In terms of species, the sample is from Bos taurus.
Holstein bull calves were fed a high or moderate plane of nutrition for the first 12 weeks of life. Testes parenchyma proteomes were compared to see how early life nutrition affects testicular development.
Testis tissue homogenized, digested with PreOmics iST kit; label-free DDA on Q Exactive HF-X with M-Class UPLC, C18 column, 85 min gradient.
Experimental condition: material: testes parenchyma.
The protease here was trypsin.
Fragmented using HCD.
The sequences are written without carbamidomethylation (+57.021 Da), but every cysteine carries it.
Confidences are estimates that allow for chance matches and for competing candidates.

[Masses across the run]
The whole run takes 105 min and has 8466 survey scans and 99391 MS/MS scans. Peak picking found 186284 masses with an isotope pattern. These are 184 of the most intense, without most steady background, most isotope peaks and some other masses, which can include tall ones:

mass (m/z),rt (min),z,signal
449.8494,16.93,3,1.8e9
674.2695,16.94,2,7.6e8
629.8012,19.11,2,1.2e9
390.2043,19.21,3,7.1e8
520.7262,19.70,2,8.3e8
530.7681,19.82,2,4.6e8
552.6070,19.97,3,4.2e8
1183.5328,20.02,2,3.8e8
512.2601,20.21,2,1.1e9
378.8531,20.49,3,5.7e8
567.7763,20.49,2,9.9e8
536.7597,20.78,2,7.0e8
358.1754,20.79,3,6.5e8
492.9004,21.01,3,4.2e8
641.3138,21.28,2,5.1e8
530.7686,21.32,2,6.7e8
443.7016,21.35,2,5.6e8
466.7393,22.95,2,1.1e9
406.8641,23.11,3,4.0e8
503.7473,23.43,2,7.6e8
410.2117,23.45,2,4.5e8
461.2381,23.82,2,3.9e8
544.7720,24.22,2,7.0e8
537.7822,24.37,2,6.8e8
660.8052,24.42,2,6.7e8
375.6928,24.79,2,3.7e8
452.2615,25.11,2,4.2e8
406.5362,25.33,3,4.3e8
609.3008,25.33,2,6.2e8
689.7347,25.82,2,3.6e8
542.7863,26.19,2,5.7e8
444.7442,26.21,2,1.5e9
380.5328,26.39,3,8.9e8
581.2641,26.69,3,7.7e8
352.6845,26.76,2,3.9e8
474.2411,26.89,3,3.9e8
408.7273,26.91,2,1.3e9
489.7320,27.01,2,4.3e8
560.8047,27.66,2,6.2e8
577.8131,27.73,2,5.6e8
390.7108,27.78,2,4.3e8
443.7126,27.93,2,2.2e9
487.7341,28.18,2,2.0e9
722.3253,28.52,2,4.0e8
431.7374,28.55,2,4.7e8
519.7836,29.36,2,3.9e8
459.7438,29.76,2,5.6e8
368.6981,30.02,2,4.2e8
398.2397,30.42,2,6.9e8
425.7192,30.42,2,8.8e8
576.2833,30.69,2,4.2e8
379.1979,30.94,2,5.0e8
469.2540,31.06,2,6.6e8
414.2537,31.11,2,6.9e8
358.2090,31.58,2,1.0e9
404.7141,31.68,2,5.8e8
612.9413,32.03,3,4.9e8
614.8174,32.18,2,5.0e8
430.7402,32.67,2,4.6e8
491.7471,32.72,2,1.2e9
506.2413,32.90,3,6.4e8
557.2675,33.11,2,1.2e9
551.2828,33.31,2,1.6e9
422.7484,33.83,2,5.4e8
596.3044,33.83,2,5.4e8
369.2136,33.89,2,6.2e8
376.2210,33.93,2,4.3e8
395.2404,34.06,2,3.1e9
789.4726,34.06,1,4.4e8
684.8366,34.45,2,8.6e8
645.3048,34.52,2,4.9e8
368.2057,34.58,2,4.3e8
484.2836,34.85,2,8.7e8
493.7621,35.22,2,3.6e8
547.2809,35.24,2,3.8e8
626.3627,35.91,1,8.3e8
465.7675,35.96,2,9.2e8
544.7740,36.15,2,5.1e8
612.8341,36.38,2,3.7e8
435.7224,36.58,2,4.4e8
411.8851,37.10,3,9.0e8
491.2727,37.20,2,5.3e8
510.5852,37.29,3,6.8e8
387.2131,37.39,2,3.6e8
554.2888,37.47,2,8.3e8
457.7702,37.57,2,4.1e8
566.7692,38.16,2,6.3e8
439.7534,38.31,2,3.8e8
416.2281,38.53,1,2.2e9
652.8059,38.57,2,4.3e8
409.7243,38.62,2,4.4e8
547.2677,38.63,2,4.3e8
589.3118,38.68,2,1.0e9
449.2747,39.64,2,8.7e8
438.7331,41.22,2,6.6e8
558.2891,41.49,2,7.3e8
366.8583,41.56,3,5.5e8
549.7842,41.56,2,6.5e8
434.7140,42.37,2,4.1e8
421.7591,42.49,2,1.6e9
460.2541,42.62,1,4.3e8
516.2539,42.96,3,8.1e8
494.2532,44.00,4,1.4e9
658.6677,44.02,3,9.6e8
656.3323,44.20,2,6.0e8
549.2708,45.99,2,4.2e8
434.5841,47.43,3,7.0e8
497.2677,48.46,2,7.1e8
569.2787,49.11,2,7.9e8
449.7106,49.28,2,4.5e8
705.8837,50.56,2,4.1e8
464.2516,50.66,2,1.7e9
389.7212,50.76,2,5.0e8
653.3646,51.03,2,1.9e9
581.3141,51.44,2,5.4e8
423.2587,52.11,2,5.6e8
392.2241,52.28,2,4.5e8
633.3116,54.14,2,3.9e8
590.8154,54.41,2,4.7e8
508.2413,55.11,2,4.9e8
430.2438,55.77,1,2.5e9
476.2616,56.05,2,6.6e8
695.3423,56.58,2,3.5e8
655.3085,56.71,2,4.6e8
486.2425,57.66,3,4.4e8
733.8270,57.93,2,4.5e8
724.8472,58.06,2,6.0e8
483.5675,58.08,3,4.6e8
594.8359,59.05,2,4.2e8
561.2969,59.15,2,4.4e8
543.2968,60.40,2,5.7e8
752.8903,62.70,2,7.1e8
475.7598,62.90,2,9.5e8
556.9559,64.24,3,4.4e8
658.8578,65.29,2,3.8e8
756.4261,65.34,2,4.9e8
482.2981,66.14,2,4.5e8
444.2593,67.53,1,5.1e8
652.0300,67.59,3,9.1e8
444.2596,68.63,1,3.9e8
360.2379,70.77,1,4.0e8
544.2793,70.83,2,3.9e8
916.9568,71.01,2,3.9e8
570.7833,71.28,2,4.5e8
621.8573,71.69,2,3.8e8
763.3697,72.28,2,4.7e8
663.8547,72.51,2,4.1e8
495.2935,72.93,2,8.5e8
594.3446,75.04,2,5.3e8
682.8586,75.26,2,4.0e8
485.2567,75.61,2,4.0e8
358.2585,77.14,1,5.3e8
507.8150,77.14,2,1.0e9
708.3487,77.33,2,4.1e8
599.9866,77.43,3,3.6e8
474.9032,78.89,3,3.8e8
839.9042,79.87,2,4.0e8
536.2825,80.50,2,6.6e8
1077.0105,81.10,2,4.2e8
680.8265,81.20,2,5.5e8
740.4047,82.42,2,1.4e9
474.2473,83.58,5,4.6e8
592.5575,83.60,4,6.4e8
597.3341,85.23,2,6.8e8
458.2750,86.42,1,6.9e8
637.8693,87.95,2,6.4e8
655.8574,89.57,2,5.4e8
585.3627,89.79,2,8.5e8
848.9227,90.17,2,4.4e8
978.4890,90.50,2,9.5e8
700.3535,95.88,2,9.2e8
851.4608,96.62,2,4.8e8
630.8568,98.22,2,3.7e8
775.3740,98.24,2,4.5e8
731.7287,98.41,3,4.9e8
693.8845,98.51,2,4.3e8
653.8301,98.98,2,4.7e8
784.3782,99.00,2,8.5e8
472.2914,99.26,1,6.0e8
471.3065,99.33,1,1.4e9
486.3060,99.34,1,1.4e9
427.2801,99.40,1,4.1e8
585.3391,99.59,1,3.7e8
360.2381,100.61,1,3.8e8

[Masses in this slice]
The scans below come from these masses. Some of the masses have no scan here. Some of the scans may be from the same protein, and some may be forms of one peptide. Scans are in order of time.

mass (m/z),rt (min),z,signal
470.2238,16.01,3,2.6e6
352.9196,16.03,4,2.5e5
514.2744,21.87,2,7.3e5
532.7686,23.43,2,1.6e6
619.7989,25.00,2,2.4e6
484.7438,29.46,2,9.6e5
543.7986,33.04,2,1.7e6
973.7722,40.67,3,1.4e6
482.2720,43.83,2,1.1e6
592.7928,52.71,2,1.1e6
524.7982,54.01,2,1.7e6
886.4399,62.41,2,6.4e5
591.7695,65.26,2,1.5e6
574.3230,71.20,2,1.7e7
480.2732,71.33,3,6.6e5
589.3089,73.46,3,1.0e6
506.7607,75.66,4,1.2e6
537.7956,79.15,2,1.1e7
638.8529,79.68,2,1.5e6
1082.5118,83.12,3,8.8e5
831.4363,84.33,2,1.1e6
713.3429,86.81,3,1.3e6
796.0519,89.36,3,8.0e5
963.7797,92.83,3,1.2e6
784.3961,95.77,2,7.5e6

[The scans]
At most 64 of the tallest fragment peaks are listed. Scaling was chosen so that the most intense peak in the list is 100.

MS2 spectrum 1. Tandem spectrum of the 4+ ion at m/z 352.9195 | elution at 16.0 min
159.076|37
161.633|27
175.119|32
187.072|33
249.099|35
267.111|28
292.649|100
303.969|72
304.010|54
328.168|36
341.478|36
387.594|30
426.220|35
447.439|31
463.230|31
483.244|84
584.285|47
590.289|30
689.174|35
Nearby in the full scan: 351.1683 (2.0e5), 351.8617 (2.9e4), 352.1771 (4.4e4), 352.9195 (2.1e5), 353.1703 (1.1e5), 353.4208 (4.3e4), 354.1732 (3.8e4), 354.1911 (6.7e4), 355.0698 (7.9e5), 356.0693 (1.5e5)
Best match: EHLTSDAATGNHR, probability 99%
Source protein: Uveal autoantigen with coiled-coil domains and ankyrin repeats protein (UACA, Q8HYY4)
Peak annotations: y5++ (292.65) | y4 (483.24) | int. TG (159.08) | y6++ (328.17) | y3 (426.22) | b2-H2O (249.10) | int. DA (187.07) | y1 (175.12) | b4-H2O (463.23) | b2 (267.11)

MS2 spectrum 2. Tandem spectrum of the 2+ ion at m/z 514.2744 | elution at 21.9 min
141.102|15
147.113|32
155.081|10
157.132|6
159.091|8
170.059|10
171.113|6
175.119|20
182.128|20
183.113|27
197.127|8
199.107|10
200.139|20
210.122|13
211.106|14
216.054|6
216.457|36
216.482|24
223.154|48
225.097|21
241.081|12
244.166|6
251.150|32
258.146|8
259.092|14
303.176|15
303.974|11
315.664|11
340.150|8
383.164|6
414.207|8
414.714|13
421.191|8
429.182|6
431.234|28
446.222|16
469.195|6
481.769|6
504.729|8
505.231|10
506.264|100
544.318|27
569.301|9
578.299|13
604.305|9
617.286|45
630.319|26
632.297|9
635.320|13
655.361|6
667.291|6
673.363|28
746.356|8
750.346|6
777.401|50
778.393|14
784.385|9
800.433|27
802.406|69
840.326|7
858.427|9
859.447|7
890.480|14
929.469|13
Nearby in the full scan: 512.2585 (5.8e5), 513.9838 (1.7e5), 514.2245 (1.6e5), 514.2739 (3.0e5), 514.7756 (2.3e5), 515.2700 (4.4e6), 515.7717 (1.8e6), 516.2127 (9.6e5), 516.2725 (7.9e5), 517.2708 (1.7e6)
Best match: HISEAETLK, probability 95%
Source protein: A-kinase anchoring protein 9 (AKAP9, A0A3Q1MK49)
Peak annotations: y7 (777.40) | a2 (223.15) | y1 (147.11) | b2 (251.15) | y8 (890.48) | b7-H2O (750.35)
Likely co-fragmented peptide: QVEELQQR (2+), giving y1 (175.12) | y2 (303.18) | y3 (431.23) | y4 (544.32) | y5 (673.36) | y6 (802.41)

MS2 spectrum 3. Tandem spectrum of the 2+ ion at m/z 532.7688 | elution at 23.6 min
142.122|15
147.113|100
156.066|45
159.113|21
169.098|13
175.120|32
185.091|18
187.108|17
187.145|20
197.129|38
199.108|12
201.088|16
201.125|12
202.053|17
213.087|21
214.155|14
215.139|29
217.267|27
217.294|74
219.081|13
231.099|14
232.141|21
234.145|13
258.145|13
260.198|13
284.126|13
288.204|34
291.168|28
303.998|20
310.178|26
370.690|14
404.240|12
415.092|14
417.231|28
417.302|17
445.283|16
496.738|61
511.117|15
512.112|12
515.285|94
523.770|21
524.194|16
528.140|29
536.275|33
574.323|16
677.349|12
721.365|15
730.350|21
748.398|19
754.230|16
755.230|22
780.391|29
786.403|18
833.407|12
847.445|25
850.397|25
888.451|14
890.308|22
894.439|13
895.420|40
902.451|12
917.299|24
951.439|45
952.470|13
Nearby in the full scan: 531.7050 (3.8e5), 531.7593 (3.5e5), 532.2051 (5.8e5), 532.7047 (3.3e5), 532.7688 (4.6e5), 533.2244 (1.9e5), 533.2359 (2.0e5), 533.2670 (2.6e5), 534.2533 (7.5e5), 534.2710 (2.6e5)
Best match: LTEM(ox)EGQLK, probability 99%
Source protein: Uveal autoantigen with coiled-coil domains and ankyrin repeats protein (UACA, Q8HYY4)
Peak annotations: y1 (147.11) | y8 (951.44) | b2-H2O (197.13) | b2 (215.14) | y7 (850.40) | precursor-H2O++ (523.77) | a2 (187.15) | y7-CH4SO (786.40) | y4 (445.28) | y5 (574.32) | y6 (721.37) | y2 (260.20)

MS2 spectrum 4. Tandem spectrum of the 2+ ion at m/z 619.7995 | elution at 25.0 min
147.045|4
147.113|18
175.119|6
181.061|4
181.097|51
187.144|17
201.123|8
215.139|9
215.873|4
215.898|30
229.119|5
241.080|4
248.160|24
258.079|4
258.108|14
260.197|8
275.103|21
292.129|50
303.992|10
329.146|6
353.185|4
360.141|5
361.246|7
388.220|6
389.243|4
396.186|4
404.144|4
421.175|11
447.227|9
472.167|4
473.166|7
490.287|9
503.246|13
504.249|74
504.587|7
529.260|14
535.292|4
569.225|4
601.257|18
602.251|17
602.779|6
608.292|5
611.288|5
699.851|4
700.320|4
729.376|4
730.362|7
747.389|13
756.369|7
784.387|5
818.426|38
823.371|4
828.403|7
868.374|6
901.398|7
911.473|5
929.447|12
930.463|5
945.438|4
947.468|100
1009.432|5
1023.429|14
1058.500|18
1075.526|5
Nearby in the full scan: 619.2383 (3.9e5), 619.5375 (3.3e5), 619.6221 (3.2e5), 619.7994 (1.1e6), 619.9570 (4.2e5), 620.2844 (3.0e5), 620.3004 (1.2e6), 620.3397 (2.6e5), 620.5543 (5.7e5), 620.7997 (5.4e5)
Best match: YQEAQEEITK, probability 99%
Source protein: Retinoic acid induced 14 (RAI14, F1N0H4)
Peak annotations: y8 (947.47) | b2 (292.13) | y7 (818.43) | y2 (248.16) | b2-NH3 (275.10) | y1 (147.11) | y9-NH3 (1058.50) | b5-H2O (602.25) | int. IT-CO (187.14) | int. QE (258.11) | y9-H2O++ (529.26) | y6 (747.39) | b3 (421.18) | y4 (490.29) | int. IT (215.14) | y3 (361.25) | y6-NH3 (730.36) | int. QEA (329.15) | precursor-NH3++ (611.29) | y9 (1075.53) | y6-H2O (729.38) | b3-NH3 (404.14)

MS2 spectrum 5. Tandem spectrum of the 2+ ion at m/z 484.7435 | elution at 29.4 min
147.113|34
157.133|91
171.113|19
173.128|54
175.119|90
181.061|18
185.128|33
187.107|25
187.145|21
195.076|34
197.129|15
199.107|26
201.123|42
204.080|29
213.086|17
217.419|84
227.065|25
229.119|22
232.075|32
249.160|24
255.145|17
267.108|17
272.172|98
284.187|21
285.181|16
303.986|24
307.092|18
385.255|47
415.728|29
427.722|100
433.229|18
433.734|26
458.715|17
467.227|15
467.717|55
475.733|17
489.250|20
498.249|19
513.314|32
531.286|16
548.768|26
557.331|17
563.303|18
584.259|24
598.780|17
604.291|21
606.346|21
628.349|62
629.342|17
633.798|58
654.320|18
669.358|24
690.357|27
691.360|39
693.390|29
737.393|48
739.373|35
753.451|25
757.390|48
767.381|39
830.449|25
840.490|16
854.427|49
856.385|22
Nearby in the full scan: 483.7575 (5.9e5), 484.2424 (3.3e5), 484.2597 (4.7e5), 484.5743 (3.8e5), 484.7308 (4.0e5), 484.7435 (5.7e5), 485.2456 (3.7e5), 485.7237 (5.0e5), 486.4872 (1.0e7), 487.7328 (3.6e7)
Best match: NPEDQLPR, probability 99%
Source protein: Raftlin, lipid raft linker 1 (RFTN1, A0AAA9T9U8)
Peak annotations: y7++ (427.72) | y2 (272.17) | y1 (175.12) | y5 (628.35) | y7 (854.43) | y6 (757.39) | y3 (385.26) | y6-H2O (739.37) | b2-NH3 (195.08) | y4 (513.31) | precursor-H2O++ (475.73) | y2-NH3 (255.15)

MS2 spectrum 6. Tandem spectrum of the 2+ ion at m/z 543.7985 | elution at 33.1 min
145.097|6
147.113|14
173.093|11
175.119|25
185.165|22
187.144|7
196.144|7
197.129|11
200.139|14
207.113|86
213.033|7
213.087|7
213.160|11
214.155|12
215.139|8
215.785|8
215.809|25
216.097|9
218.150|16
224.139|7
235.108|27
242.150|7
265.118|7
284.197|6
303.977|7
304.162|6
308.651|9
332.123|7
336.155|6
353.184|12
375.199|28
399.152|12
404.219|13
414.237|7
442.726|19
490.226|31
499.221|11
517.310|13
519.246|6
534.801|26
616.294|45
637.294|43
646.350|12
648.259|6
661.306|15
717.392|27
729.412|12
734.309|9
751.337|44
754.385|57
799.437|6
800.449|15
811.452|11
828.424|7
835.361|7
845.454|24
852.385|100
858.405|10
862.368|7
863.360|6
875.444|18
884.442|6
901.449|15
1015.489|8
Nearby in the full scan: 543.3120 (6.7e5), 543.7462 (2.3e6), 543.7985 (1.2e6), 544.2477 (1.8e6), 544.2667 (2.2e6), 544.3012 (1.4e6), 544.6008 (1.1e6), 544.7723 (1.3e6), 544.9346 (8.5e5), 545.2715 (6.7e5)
Best match: QLQAELQTR, probability 99%
Source protein: Retinoic acid induced 14 (RAI14, F1N0H4)
Peak annotations: y6 (717.39) | precursor-H2O++ (534.80) | y1 (175.12) | y7 (845.45) | y4 (517.31) | y3 (404.22) | a2 (214.16) | y5 (646.35) | b3-NH3 (353.18) | b2 (242.15) | y7-NH3 (828.42) | b2-H2O (224.14)
Likely co-fragmented peptide: GTVRPAGDFNPDADAK (3+), giving y1 (147.11) | y2 (218.15) | y6 (616.29) | b8 (754.39) | b9 (901.45) | b10 (1015.49)

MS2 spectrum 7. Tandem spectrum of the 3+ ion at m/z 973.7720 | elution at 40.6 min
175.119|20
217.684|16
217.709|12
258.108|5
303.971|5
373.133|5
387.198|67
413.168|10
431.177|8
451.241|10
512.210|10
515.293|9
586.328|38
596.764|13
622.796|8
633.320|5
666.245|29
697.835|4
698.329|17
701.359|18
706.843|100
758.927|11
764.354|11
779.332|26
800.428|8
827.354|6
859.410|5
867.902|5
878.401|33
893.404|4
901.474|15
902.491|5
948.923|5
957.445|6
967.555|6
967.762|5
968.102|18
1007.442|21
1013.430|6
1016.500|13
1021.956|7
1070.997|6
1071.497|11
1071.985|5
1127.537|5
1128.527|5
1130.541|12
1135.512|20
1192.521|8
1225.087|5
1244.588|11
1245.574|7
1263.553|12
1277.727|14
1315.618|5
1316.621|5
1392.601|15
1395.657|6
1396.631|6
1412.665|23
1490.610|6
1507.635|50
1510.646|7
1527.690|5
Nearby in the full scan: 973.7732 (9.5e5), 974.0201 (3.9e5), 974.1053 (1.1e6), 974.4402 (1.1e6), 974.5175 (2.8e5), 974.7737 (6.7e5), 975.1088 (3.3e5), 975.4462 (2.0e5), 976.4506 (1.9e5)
Best match: (ac)-ADDQGHIVEQGAEDPANNDTVDAKPDR, probability 99%
Source protein: Caspase-3 (CASP7, A0AAA9S706)
Peak annotations: y13++ (706.84) | y3 (387.20) | b14 (1507.64) | y5 (586.33) | b8 (878.40) | b6 (666.25) | b7 (779.33) | y13 (1412.67) | b9 (1007.44) | y1 (175.12) | b10 (1135.51) | y6 (701.36) | precursor-NH3+++ (968.10) | y13-NH3++ (698.33) | y8 (901.47) | b13 (1392.60) | b11++ (596.76) | y9 (1016.50) | b12 (1263.55) | y10 (1130.54) | y20++ isotope (1071.50) | y14++ (764.35) | y11 (1244.59) | int. AEDP (413.17) | int. PANND (512.21) | y8++ (451.24) | y4 (515.29) | b11 (1192.52) | y11++ (622.80) | int. DTVD (431.18) | y7 (800.43) | y20++ (1071.00) | y13-NH3 (1395.66) | b14-NH3 (1490.61) | int. GAED (373.13) | y14 (1527.69) | y21++ (1127.54) | y12 isotope (1316.62) | precursor-H2O+++ (967.76) | y12 (1315.62) | int. EQ (258.11) | y13-H2O++ (697.84)

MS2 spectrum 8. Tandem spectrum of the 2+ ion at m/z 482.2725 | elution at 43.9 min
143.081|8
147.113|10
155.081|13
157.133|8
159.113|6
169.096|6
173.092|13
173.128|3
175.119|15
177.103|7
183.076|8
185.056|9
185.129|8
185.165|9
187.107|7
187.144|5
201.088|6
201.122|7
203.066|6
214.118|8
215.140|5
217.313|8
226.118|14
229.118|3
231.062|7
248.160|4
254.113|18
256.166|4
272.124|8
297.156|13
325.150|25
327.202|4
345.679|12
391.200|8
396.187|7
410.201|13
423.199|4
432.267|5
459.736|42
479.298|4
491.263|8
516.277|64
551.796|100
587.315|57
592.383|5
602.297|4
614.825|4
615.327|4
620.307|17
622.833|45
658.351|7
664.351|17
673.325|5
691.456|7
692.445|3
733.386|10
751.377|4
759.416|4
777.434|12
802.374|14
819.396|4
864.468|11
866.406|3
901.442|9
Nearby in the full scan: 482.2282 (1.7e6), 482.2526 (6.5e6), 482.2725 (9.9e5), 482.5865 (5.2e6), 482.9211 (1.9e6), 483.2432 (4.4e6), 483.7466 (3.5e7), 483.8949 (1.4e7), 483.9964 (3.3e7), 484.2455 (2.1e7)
Best match: VSISSLETK, probability 90%
Source protein: A-kinase anchoring protein 9 (AKAP9, A0A3Q1MK49)
Peak annotations: y6 (664.35) | y7 (777.43) | y8 (864.47) | y1 (147.11) | b2 (187.11) | a2 (159.11) | b2-H2O (169.10) | y2 (248.16)

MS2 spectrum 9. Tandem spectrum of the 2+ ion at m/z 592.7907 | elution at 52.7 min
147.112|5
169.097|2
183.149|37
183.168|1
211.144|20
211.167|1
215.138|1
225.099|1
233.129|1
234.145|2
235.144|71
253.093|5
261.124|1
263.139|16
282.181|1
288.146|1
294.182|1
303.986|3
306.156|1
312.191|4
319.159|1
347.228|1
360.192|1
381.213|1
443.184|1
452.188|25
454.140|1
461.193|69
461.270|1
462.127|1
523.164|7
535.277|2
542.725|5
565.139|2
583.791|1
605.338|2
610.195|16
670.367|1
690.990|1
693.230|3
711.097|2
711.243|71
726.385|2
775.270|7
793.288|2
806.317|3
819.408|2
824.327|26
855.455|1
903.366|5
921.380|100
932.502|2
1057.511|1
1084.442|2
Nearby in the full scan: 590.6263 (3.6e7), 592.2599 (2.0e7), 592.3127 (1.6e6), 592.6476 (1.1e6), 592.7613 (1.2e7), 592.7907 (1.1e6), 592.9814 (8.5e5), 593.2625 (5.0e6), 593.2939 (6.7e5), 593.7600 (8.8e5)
Best match: DHLDDILESK, probability 90%
Source protein: A-kinase anchoring protein 9 (AKAP9, A0A3Q1MK49)
Peak annotations: b2 (253.09) | y1 (147.11) | y8 (932.50) | y7 (819.41) | y2 (234.15) | y9++ (535.28) | precursor-H2O++ (583.79) | a2 (225.10)
Likely co-fragmented peptide: VSHPALLSDGQWHTVK (3+), giving y3 (347.23) | b6 (605.34) | y5 (670.37) | y9 (1057.51)

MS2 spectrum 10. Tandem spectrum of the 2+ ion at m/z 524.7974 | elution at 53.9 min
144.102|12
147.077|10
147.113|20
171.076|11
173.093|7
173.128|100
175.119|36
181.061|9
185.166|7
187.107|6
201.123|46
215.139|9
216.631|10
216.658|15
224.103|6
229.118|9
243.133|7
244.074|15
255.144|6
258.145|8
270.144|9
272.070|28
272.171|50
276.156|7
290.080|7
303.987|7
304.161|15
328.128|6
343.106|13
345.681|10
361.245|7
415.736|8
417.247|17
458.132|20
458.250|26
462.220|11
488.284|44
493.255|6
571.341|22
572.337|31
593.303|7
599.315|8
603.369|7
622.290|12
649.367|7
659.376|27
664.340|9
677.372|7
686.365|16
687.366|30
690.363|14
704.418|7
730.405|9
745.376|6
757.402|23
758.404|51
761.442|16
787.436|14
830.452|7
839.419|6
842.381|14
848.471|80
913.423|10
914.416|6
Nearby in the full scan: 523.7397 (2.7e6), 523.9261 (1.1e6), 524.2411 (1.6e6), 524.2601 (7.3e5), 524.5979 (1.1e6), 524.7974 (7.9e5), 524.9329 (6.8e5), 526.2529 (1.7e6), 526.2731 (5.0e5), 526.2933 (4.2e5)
Best match: SLSGTIETLK, probability 99%
Source protein: Uveal autoantigen with coiled-coil domains and ankyrin repeats protein (UACA, Q8HYY4)
Peak annotations: a2 (173.13) | y8 (848.47) | b2 (201.12) | y1 (147.11) | y7 (761.44) | b3-H2O (270.14) | y8-H2O++ (415.74) | int. LSG (258.15) | y5 (603.37) | y3 (361.25) | y6 (704.42)

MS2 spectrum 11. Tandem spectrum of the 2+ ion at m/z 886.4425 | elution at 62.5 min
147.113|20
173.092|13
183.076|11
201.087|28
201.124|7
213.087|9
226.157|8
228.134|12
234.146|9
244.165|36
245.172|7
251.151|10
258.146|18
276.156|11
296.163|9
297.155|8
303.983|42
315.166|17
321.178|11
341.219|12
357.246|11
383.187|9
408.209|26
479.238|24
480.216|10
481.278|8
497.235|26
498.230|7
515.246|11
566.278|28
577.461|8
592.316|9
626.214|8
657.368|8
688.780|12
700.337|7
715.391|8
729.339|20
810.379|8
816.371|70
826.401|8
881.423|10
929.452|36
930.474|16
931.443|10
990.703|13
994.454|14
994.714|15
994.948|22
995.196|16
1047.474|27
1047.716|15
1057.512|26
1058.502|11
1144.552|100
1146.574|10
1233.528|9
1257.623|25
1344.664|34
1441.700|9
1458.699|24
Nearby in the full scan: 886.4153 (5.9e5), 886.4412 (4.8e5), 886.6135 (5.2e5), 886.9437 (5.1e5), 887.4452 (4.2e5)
Best match: EALNSLSQLSYSASSSK, probability 99%
Source protein: Retinoic acid induced 14 (RAI14, F1N0H4)
Peak annotations: y11 (1144.55) | y8 (816.37) | y9 (929.45) | y13 (1344.66) | b2 (201.09) | y6 (566.28) | y10 (1057.51) | y4 (408.21) | b5-H2O (497.24) | y12 (1257.62) | y5 (479.24) | y14 (1458.70) | y1 (147.11) | y7 (729.34) | int. LNS (315.17) | a2 (173.09) | int. LN (228.13) | y3 (321.18) | b5 (515.25) | b2-H2O (183.08) | y14-NH3 (1441.70) | b3-H2O (296.16) | y2 (234.15) | int. LNS-H2O (297.16) | b8-NH3 (826.40) | int. SL (201.12)

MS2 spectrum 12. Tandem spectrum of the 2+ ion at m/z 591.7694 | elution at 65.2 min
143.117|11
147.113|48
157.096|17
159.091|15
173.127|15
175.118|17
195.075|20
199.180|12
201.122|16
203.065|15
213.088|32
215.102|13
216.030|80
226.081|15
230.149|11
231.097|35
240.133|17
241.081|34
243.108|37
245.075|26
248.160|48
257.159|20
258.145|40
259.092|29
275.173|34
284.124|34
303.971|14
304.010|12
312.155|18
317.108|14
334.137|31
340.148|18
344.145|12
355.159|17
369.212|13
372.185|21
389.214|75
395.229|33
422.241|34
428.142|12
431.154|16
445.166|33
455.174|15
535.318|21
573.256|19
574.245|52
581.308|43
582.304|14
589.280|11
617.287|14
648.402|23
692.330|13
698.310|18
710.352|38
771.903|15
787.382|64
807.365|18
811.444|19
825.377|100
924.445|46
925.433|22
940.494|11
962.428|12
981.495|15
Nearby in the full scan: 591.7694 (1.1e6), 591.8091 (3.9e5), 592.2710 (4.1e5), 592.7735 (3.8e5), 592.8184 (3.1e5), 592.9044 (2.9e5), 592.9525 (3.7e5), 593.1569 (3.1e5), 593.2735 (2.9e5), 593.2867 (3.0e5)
Best match: EEVDEWFTK, probability 99%
Source protein: mRNA turnover protein 4 homolog (MRTO4, A4FV84)
Peak annotations: y6 (825.38) | y1 (147.11) | y2 (248.16) | y7 (924.45) | y4 (581.31) | y5 (710.35) | a2 (231.10) | b2-H2O (241.08) | y3 (395.23) | b2 (259.09) | y6-H2O (807.37) | b3-H2O (340.15) | int. DEW (431.15) | b4-H2O (455.17) | imm. W (159.09) | int. EVD (344.15) | y2-H2O (230.15)

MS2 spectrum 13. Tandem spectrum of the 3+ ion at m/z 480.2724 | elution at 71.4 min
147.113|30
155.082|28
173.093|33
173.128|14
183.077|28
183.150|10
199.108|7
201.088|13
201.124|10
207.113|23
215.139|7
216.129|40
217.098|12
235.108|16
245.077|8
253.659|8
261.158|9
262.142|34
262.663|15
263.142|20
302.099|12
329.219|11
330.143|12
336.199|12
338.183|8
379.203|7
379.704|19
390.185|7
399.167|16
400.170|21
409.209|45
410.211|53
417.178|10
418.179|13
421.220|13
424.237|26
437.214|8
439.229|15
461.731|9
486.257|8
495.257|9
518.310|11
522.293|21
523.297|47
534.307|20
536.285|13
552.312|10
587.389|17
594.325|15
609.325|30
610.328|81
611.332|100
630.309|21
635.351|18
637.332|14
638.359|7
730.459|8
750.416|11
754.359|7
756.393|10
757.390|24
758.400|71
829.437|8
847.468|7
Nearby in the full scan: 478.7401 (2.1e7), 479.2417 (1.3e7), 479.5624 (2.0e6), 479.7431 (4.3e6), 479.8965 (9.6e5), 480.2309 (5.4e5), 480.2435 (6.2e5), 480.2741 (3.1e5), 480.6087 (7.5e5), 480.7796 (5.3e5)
Best match: AEHVVVPIVSFNK, probability 90%
Source protein: MORC family CW-type zinc finger 3 (MORC3, A0ABI0NXW8)
Peak annotations: a2 (173.09) | y1 (147.11) | b2-H2O (183.08) | b6 (635.35) | y5 (594.33) | b5 (536.29) | b2 (201.09) | y4 (495.26) | y2 (261.16) | b4 (437.21)
Likely co-fragmented peptide: EAFSLFDK (2+), giving y2 (262.14) | y3 (409.21) | y4 (522.29) | y5 (609.33) | y6 (756.39)

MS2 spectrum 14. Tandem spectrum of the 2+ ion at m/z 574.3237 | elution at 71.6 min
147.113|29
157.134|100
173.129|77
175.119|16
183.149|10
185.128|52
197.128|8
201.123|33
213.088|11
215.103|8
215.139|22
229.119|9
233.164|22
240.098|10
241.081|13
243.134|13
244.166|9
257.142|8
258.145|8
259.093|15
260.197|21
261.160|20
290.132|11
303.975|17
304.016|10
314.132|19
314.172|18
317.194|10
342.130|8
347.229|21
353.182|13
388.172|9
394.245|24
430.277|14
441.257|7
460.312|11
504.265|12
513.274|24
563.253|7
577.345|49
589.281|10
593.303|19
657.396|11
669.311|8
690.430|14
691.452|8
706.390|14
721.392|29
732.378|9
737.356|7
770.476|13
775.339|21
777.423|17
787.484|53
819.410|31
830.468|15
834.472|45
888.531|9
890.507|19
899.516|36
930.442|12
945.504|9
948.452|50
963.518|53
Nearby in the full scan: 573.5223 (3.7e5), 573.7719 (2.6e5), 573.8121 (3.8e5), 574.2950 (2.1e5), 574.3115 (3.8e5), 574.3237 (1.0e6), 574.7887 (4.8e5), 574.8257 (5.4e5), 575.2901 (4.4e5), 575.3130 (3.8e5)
Best match: ALELNM(ox)ISLK, probability 99%
Source protein: Phosphoserine aminotransferase (PSAT1, A0A3S5ZPF7)
Peak annotations: a2 (157.13) | y8 (963.52) | b2 (185.13) | y7 (834.47) | y8-CH4SO (899.52) | y1 (147.11) | y6 (721.39) | y2 (260.20) | y3 (347.23) | b3 (314.17) | y7-CH4SO (770.48) | y4 (460.31) | y6-CH4SO (657.40) | y8-H2O (945.50)
Likely co-fragmented peptide: SLESDLEDLK (2+), giving b2 (201.12) | y4 (504.27) | y6 (732.38) | y7 (819.41) | y8 (948.45)

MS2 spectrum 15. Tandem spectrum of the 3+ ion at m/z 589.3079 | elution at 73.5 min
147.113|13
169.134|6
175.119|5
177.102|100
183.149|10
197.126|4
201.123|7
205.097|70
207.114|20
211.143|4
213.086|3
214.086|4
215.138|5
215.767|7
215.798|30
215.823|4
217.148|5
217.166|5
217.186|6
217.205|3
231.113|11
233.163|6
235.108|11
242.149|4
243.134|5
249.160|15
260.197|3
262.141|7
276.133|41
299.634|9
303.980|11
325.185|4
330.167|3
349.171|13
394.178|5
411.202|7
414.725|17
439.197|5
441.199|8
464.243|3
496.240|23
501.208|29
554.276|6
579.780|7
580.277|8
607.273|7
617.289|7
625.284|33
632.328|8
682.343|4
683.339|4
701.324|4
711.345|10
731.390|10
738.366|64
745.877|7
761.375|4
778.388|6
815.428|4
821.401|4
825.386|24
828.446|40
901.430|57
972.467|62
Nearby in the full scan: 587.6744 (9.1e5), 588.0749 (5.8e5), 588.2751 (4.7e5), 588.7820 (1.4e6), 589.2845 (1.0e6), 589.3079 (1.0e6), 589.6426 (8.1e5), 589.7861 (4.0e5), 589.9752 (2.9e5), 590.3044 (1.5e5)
Best match: HAEYPLNLPVEDIQK, probability 98%
Source protein: MORC family CW-type zinc finger 3 (MORC3, A0ABI0NXW8)
Peak annotations: y7 (828.45) | b4 (501.21) | b7 (825.39) | y7++ (414.73) | y1 (147.11) | b6 (711.35) | y6 (731.39) | b5++ (299.63) | y5 (632.33)
Likely co-fragmented peptide: GFAYIEFSDK (2+), giving b2 (205.10) | y2 (262.14) | b3 (276.13) | y3 (349.17) | b4 (439.20) | y4 (496.24) | y5 (625.28) | y6 (738.37) | y7 (901.43) | y8 (972.47)

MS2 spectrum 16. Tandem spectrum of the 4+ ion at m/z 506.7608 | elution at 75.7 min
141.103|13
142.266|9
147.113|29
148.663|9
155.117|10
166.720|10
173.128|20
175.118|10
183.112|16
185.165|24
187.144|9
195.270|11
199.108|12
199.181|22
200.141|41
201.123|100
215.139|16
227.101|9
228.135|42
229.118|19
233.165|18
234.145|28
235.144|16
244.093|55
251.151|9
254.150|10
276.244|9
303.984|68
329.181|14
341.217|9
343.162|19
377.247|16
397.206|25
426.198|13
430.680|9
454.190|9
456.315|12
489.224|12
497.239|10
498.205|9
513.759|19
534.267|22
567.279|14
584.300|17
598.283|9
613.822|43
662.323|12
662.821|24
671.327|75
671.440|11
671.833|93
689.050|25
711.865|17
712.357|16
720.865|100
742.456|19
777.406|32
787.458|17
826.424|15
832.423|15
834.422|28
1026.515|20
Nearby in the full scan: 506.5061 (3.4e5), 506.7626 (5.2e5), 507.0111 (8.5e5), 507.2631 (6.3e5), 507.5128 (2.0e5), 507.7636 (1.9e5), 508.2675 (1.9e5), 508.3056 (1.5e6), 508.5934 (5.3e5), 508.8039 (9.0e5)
Best match: GADLNLVDSLGHNALHYSK, probability 99%
Source protein: Retinoic acid induced 14 (RAI14, F1N0H4)
Peak annotations: y13++ (720.87) | int. SL (201.12) | y12++ isotope (671.83) | y12++ (671.33) | b3 (244.09) | y11++ (613.82) | int. LN (228.14) | int. LN-CO (200.14) | y14++ (777.41) | y1 (147.11) | y15++ (834.42) | y2 (234.15) | y3 (397.21) | y12-NH3++ (662.82) | y4 (534.27) | int. SL-CO (173.13) | y9 (1026.52) | int. DLN (343.16) | int. DL (229.12) | y9++ (513.76) | y13-H2O++ (711.87) | b6 (584.30) | int. SL-H2O (183.11) | y13-NH3++ (712.36) | y7 (832.42) | b6-NH3 (567.28) | y3++ (199.11) | y12-H2O++ (662.32) | int. LNL (341.22) | b5-NH3 (454.19) | int. LH (251.15)

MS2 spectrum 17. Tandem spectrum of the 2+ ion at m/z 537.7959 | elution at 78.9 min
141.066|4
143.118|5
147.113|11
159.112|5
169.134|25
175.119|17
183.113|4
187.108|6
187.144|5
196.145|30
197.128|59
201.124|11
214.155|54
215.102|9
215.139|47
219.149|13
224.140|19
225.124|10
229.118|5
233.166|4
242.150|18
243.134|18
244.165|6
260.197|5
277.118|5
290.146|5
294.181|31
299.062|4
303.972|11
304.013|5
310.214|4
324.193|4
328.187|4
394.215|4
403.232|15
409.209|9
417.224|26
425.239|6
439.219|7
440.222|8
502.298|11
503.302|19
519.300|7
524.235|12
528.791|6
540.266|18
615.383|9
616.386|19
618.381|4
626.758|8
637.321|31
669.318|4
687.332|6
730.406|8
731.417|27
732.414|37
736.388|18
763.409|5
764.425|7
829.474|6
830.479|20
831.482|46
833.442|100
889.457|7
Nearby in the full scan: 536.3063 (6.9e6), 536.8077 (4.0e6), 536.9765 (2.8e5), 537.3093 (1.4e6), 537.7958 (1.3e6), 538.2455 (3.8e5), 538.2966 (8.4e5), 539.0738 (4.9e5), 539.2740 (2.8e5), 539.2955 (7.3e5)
Best match: QLPVLDDFK, probability 99%
Source protein: Serpin family D member 1 (SERPIND1, F6R4P6)
Peak annotations: y7 (833.44) | a2 (214.16) | y5 (637.32) | y2 (294.18) | y7++ (417.22) | b2-H2O (224.14) | b2 (242.15) | y6 (736.39) | int. PVLDD (540.27) | y4 (524.24) | y1 (147.11) | b2-NH3 (225.12) | y3 (409.21) | precursor-H2O++ (528.79) | int. PVLD (425.24) | int. PVLDDF (687.33) | int. VLD (328.19) | int. LPV (310.21)
Likely co-fragmented peptide: EIVDLVLDR (2+), giving y1 (175.12) | b2 (243.13) | y2 (290.15) | y3 (403.23) | y4 (502.30) | y5 (615.38) | y6 (730.41) | y7 (829.47)

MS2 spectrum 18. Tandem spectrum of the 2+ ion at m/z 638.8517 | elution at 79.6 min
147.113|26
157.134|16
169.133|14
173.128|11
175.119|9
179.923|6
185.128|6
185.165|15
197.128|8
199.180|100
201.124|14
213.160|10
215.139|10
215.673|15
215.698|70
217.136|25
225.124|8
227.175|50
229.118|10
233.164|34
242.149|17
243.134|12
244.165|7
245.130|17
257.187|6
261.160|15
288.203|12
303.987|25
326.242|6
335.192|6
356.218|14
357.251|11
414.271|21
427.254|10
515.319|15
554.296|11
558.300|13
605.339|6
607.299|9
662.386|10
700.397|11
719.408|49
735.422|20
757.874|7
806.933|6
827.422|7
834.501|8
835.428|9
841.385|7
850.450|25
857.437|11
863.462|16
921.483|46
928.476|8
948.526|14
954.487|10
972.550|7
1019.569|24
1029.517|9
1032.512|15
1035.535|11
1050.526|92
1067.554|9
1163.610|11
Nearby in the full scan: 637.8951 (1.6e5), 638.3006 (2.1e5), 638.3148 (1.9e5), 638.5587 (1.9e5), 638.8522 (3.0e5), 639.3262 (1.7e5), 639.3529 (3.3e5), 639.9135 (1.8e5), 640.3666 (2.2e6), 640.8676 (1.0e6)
Best match: IIEAMGFTGPLK, probability 99%
Source protein: Ubiquinol-cytochrome c reductase complex assembly factor 1 (UQCC1, A0AAA9RTE2)
Peak annotations: a2 (199.18) | y10 (1050.53) | b2 (227.18) | y7 (719.41) | y9 (921.48) | y1 (147.11) | y8 (850.45) | y4 (414.27) | y10-H2O (1032.51) | y5 (515.32) | b3 (356.22) | b5 (558.30) | int. IE (243.13) | y3 (357.25) | y11 (1163.61) | b4 (427.25) | y6 (662.39) | int. IE-CO (215.14) | int. IE-H2O (225.12)

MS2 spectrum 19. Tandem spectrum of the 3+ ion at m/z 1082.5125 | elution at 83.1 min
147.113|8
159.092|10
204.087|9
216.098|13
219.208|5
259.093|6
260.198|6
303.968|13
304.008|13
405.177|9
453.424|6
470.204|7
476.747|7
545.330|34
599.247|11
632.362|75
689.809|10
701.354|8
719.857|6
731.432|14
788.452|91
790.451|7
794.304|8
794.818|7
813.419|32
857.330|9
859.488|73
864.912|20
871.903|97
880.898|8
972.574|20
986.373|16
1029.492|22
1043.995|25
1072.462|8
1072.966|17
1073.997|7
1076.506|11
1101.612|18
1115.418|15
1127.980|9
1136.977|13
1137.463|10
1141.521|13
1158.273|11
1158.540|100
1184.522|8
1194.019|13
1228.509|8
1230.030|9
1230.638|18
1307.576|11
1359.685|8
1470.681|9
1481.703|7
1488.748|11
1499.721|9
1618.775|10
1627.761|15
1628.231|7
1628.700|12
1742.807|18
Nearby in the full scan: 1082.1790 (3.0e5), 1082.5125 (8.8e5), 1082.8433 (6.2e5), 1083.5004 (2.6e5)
Best match: QRAEQSISEEPGWEEEEEELAGVSPTSLK isolated at M+1, probability 99%
Source protein: BSD domain-containing protein 1 (BSDC1, Q3SX22)
Peak annotations: b10 (1158.54) | y8 (788.45) | y6 (632.36) | y9 (859.49) | y5 (545.33) | b7 (813.42) | y19++ (1044.00) | b9 (1029.49) | y10 (972.57) | y16-H2O++ (864.91) | y11 (1101.61) | b18++ isotope (1072.97) | b14 (1627.76) | y7 (731.43) | b10-NH3 (1141.52) | int. QS (216.10) | b19++ (1136.98) | int. PGWEE (599.25) | precursor-NH3+++ (1076.51) | y14 (1488.75) | imm. W (159.09) | b19-H2O++ (1127.98) | b18++ (1072.46) | y1 (147.11) | y13 (1359.69) | b20-H2O++ (1184.52) | int. EPGW (470.20) | int. EE (259.09) | y2 (260.20)

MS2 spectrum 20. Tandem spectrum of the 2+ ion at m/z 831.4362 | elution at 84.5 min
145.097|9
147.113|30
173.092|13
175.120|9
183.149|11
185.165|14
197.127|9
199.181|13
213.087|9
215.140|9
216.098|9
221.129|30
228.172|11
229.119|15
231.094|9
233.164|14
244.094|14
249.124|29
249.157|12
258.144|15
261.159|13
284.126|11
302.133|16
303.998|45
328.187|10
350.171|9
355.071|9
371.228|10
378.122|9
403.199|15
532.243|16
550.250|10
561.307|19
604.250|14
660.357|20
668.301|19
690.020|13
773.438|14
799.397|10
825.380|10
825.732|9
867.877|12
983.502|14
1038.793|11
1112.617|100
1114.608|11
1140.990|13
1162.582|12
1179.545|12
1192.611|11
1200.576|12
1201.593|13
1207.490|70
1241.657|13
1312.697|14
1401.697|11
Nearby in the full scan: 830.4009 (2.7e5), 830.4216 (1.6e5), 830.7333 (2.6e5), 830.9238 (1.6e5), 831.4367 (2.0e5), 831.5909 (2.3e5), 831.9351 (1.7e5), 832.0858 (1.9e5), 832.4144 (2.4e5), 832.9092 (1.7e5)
Best match: TFTAEPLEIGEVVEK, probability 99%
Source protein: A-kinase anchoring protein 9 (AKAP9, A0A3Q1MK49)
Peak annotations: y10 (1112.62) | a2 (221.13) | y1 (147.11) | b2 (249.12) | y6 (660.36) | int. TAE (302.13) | b5-H2O (532.24) | b4-H2O (403.20) | y2-H2O (258.14) | y12 (1312.70) | y7 (773.44) | y11 (1241.66) | int. TAE-H2O (284.13) | int. EVV (328.19) | b5 (550.25) | b3 (350.17)

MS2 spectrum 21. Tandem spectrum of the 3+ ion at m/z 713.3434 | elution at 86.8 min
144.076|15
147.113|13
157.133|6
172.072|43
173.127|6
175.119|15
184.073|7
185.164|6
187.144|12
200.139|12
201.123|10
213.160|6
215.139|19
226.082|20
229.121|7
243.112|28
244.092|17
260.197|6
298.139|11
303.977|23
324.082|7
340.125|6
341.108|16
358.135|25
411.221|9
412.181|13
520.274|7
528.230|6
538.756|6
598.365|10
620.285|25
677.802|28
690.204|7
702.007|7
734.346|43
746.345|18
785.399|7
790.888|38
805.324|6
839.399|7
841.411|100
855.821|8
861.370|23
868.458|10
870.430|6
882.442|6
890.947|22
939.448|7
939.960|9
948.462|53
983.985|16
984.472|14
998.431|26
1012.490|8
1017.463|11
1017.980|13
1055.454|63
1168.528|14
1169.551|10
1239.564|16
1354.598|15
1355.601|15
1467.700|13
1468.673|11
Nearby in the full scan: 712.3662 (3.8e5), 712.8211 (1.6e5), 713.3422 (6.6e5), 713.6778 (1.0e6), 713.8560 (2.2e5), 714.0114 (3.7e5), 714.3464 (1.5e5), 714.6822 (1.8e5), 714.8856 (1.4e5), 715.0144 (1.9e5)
Best match: NGADVTLLDALGHDSSYYAR, probability 90%
Source protein: Uveal autoantigen with coiled-coil domains and ankyrin repeats protein (UACA, Q8HYY4)
Peak annotations: y15++ (841.41) | y9 (1055.45) | y17++ (948.46) | y13++ (734.35) | b2 (172.07) | y14++ (790.89) | y12++ (677.80) | y8 (998.43) | b4 (358.14) | y11++ (620.29) | y7 (861.37) | y16++ (890.95) | b3-NH3 (226.08) | int. TL (215.14) | y6 (746.35) | int. GAD (244.09) | b4-NH3 (341.11) | y18++ (983.99) | y11 (1239.56) | a2 (144.08) | y1 (175.12) | y12 isotope (1355.60) | y12 (1354.60) | y10 (1168.53) | int. TL-CO (187.14) | int. VT (201.12) | y19++ (1012.49) | y17-H2O++ (939.45) | int. VT-CO (173.13) | y9++ (528.23) | y16-NH3++ (882.44) | b4-H2O (340.13)

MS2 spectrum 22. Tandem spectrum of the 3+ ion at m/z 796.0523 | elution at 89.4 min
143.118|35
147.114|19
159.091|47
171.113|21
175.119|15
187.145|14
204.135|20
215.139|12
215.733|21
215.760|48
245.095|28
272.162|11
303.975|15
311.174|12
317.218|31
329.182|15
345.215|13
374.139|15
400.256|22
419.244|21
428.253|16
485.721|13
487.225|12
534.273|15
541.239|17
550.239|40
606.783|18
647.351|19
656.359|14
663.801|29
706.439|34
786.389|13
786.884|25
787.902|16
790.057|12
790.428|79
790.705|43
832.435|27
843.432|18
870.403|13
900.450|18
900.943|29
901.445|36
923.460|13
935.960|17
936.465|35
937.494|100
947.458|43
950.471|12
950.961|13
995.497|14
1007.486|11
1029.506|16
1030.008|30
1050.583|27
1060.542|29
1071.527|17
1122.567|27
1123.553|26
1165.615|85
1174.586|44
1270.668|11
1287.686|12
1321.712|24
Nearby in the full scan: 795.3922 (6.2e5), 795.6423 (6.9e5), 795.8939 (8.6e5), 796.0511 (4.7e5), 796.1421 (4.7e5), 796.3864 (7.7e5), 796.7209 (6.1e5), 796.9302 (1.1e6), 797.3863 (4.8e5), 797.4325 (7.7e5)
Best match: none found

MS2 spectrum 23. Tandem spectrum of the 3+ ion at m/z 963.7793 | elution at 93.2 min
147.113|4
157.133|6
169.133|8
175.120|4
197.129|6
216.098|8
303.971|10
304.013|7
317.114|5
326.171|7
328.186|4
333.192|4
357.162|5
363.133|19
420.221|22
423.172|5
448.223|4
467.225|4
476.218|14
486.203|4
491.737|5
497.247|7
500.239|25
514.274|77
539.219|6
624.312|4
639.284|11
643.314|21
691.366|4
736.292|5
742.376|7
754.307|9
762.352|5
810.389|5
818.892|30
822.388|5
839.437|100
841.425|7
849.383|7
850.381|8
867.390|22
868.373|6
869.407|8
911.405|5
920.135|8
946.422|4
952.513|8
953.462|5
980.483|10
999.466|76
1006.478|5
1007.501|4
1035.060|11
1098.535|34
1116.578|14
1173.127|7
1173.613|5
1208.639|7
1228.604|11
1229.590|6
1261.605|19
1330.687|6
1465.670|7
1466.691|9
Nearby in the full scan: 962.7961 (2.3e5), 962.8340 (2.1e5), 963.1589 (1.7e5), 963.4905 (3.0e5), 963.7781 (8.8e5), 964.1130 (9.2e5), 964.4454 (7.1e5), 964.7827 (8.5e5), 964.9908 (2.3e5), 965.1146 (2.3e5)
Best match: SQM(ox)IYDIIDNSQGFYVCPVEPQNR, probability 99%
Source protein: Phosphoserine aminotransferase (PSAT1, A0A3S5ZPF7)
Peak annotations: y7 (839.44) | y4 (514.27) | y8 (999.47) | y9 (1098.54) | y8++ (500.24) | y7++ (420.22) | b7 (867.39) | y5 (643.31) | b3 (363.13) | y10 (1261.61) | b4 (476.22) | b5 (639.28) | b8 (980.48) | b6 (754.31) | int. PV-CO (169.13) | b2 (216.10) | y6 (742.38) | int. PVE (326.17) | b7-H2O (849.38) | y12 (1465.67) | y4-NH3 (497.25) | int. M(ox)IYD (539.22) | int. PV (197.13) | int. VCP (357.16) | b6-H2O (736.29) | int. YVC (423.17) | a4 (448.22) | y16-H2O++ (946.42) | y1 (175.12) | int. CPVE (486.20)

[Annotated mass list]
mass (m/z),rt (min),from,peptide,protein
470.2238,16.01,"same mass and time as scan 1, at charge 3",EHLTSDAATGNHR,UACA
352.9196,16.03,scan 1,EHLTSDAATGNHR,UACA
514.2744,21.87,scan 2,HISEAETLK,AKAP9
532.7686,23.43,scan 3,LTEM(ox)EGQLK,UACA
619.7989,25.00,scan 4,YQEAQEEITK,RAI14
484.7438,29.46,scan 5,NPEDQLPR,RFTN1
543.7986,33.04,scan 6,QLQAELQTR,RAI14
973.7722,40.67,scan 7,(ac)-ADDQGHIVEQGAEDPANNDTVDAKPDR,CASP7
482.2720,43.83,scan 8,VSISSLETK,AKAP9
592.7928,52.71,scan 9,DHLDDILESK,AKAP9
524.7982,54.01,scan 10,SLSGTIETLK,UACA
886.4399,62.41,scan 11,EALNSLSQLSYSASSSK,RAI14
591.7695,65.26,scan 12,EEVDEWFTK,MRTO4
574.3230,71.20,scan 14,ALELNM(ox)ISLK,PSAT1
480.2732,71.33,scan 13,AEHVVVPIVSFNK,MORC3
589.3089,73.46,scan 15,HAEYPLNLPVEDIQK,MORC3
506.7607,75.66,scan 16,GADLNLVDSLGHNALHYSK,RAI14
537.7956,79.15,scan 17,QLPVLDDFK,SERPIND1
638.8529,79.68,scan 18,IIEAMGFTGPLK,UQCC1
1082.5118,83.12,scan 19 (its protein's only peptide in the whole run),QRAEQSISEEPGWEEEEEELAGVSPTSLK isolated at M+1,BSDC1 (rests on one peptide)
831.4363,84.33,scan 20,TFTAEPLEIGEVVEK,AKAP9
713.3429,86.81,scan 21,NGADVTLLDALGHDSSYYAR,UACA
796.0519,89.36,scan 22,unknown,-
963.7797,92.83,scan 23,SQM(ox)IYDIIDNSQGFYVCPVEPQNR,PSAT1
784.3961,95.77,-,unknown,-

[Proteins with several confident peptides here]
- Scans 1, 3, 10 and 21: 4 peptides of Uveal autoantigen with coiled-coil domains and ankyrin repeats protein (UACA, Q8HYY4). These scans cover residues 209-228, 510-522, 594-602 and 1108-1117 of its 1401 residues.
- Scans 2, 8, 9 and 20: 4 peptides of A-kinase anchoring protein 9 (AKAP9, A0A3Q1MK49). These scans cover residues 1076-1090, 1683-1692, 2634-2642 and 2990-2998 of its 4049 residues.
- Scans 4, 6, 11 and 16: 4 peptides of Retinoic acid induced 14 (RAI14, F1N0H4). These scans cover residues 252-270, 499-507, 646-655 and 941-957 of its 1025 residues.
- Scans 13 and 15: 2 peptides of MORC family CW-type zinc finger 3 (MORC3, A0ABI0NXW8). These scans cover residues 140-152 and 391-405 of its 940 residues.
- Scans 14 and 23: 2 peptides of Phosphoserine aminotransferase (PSAT1, A0A3S5ZPF7). These scans cover residues 343-366 and 392-401 of its 438 residues.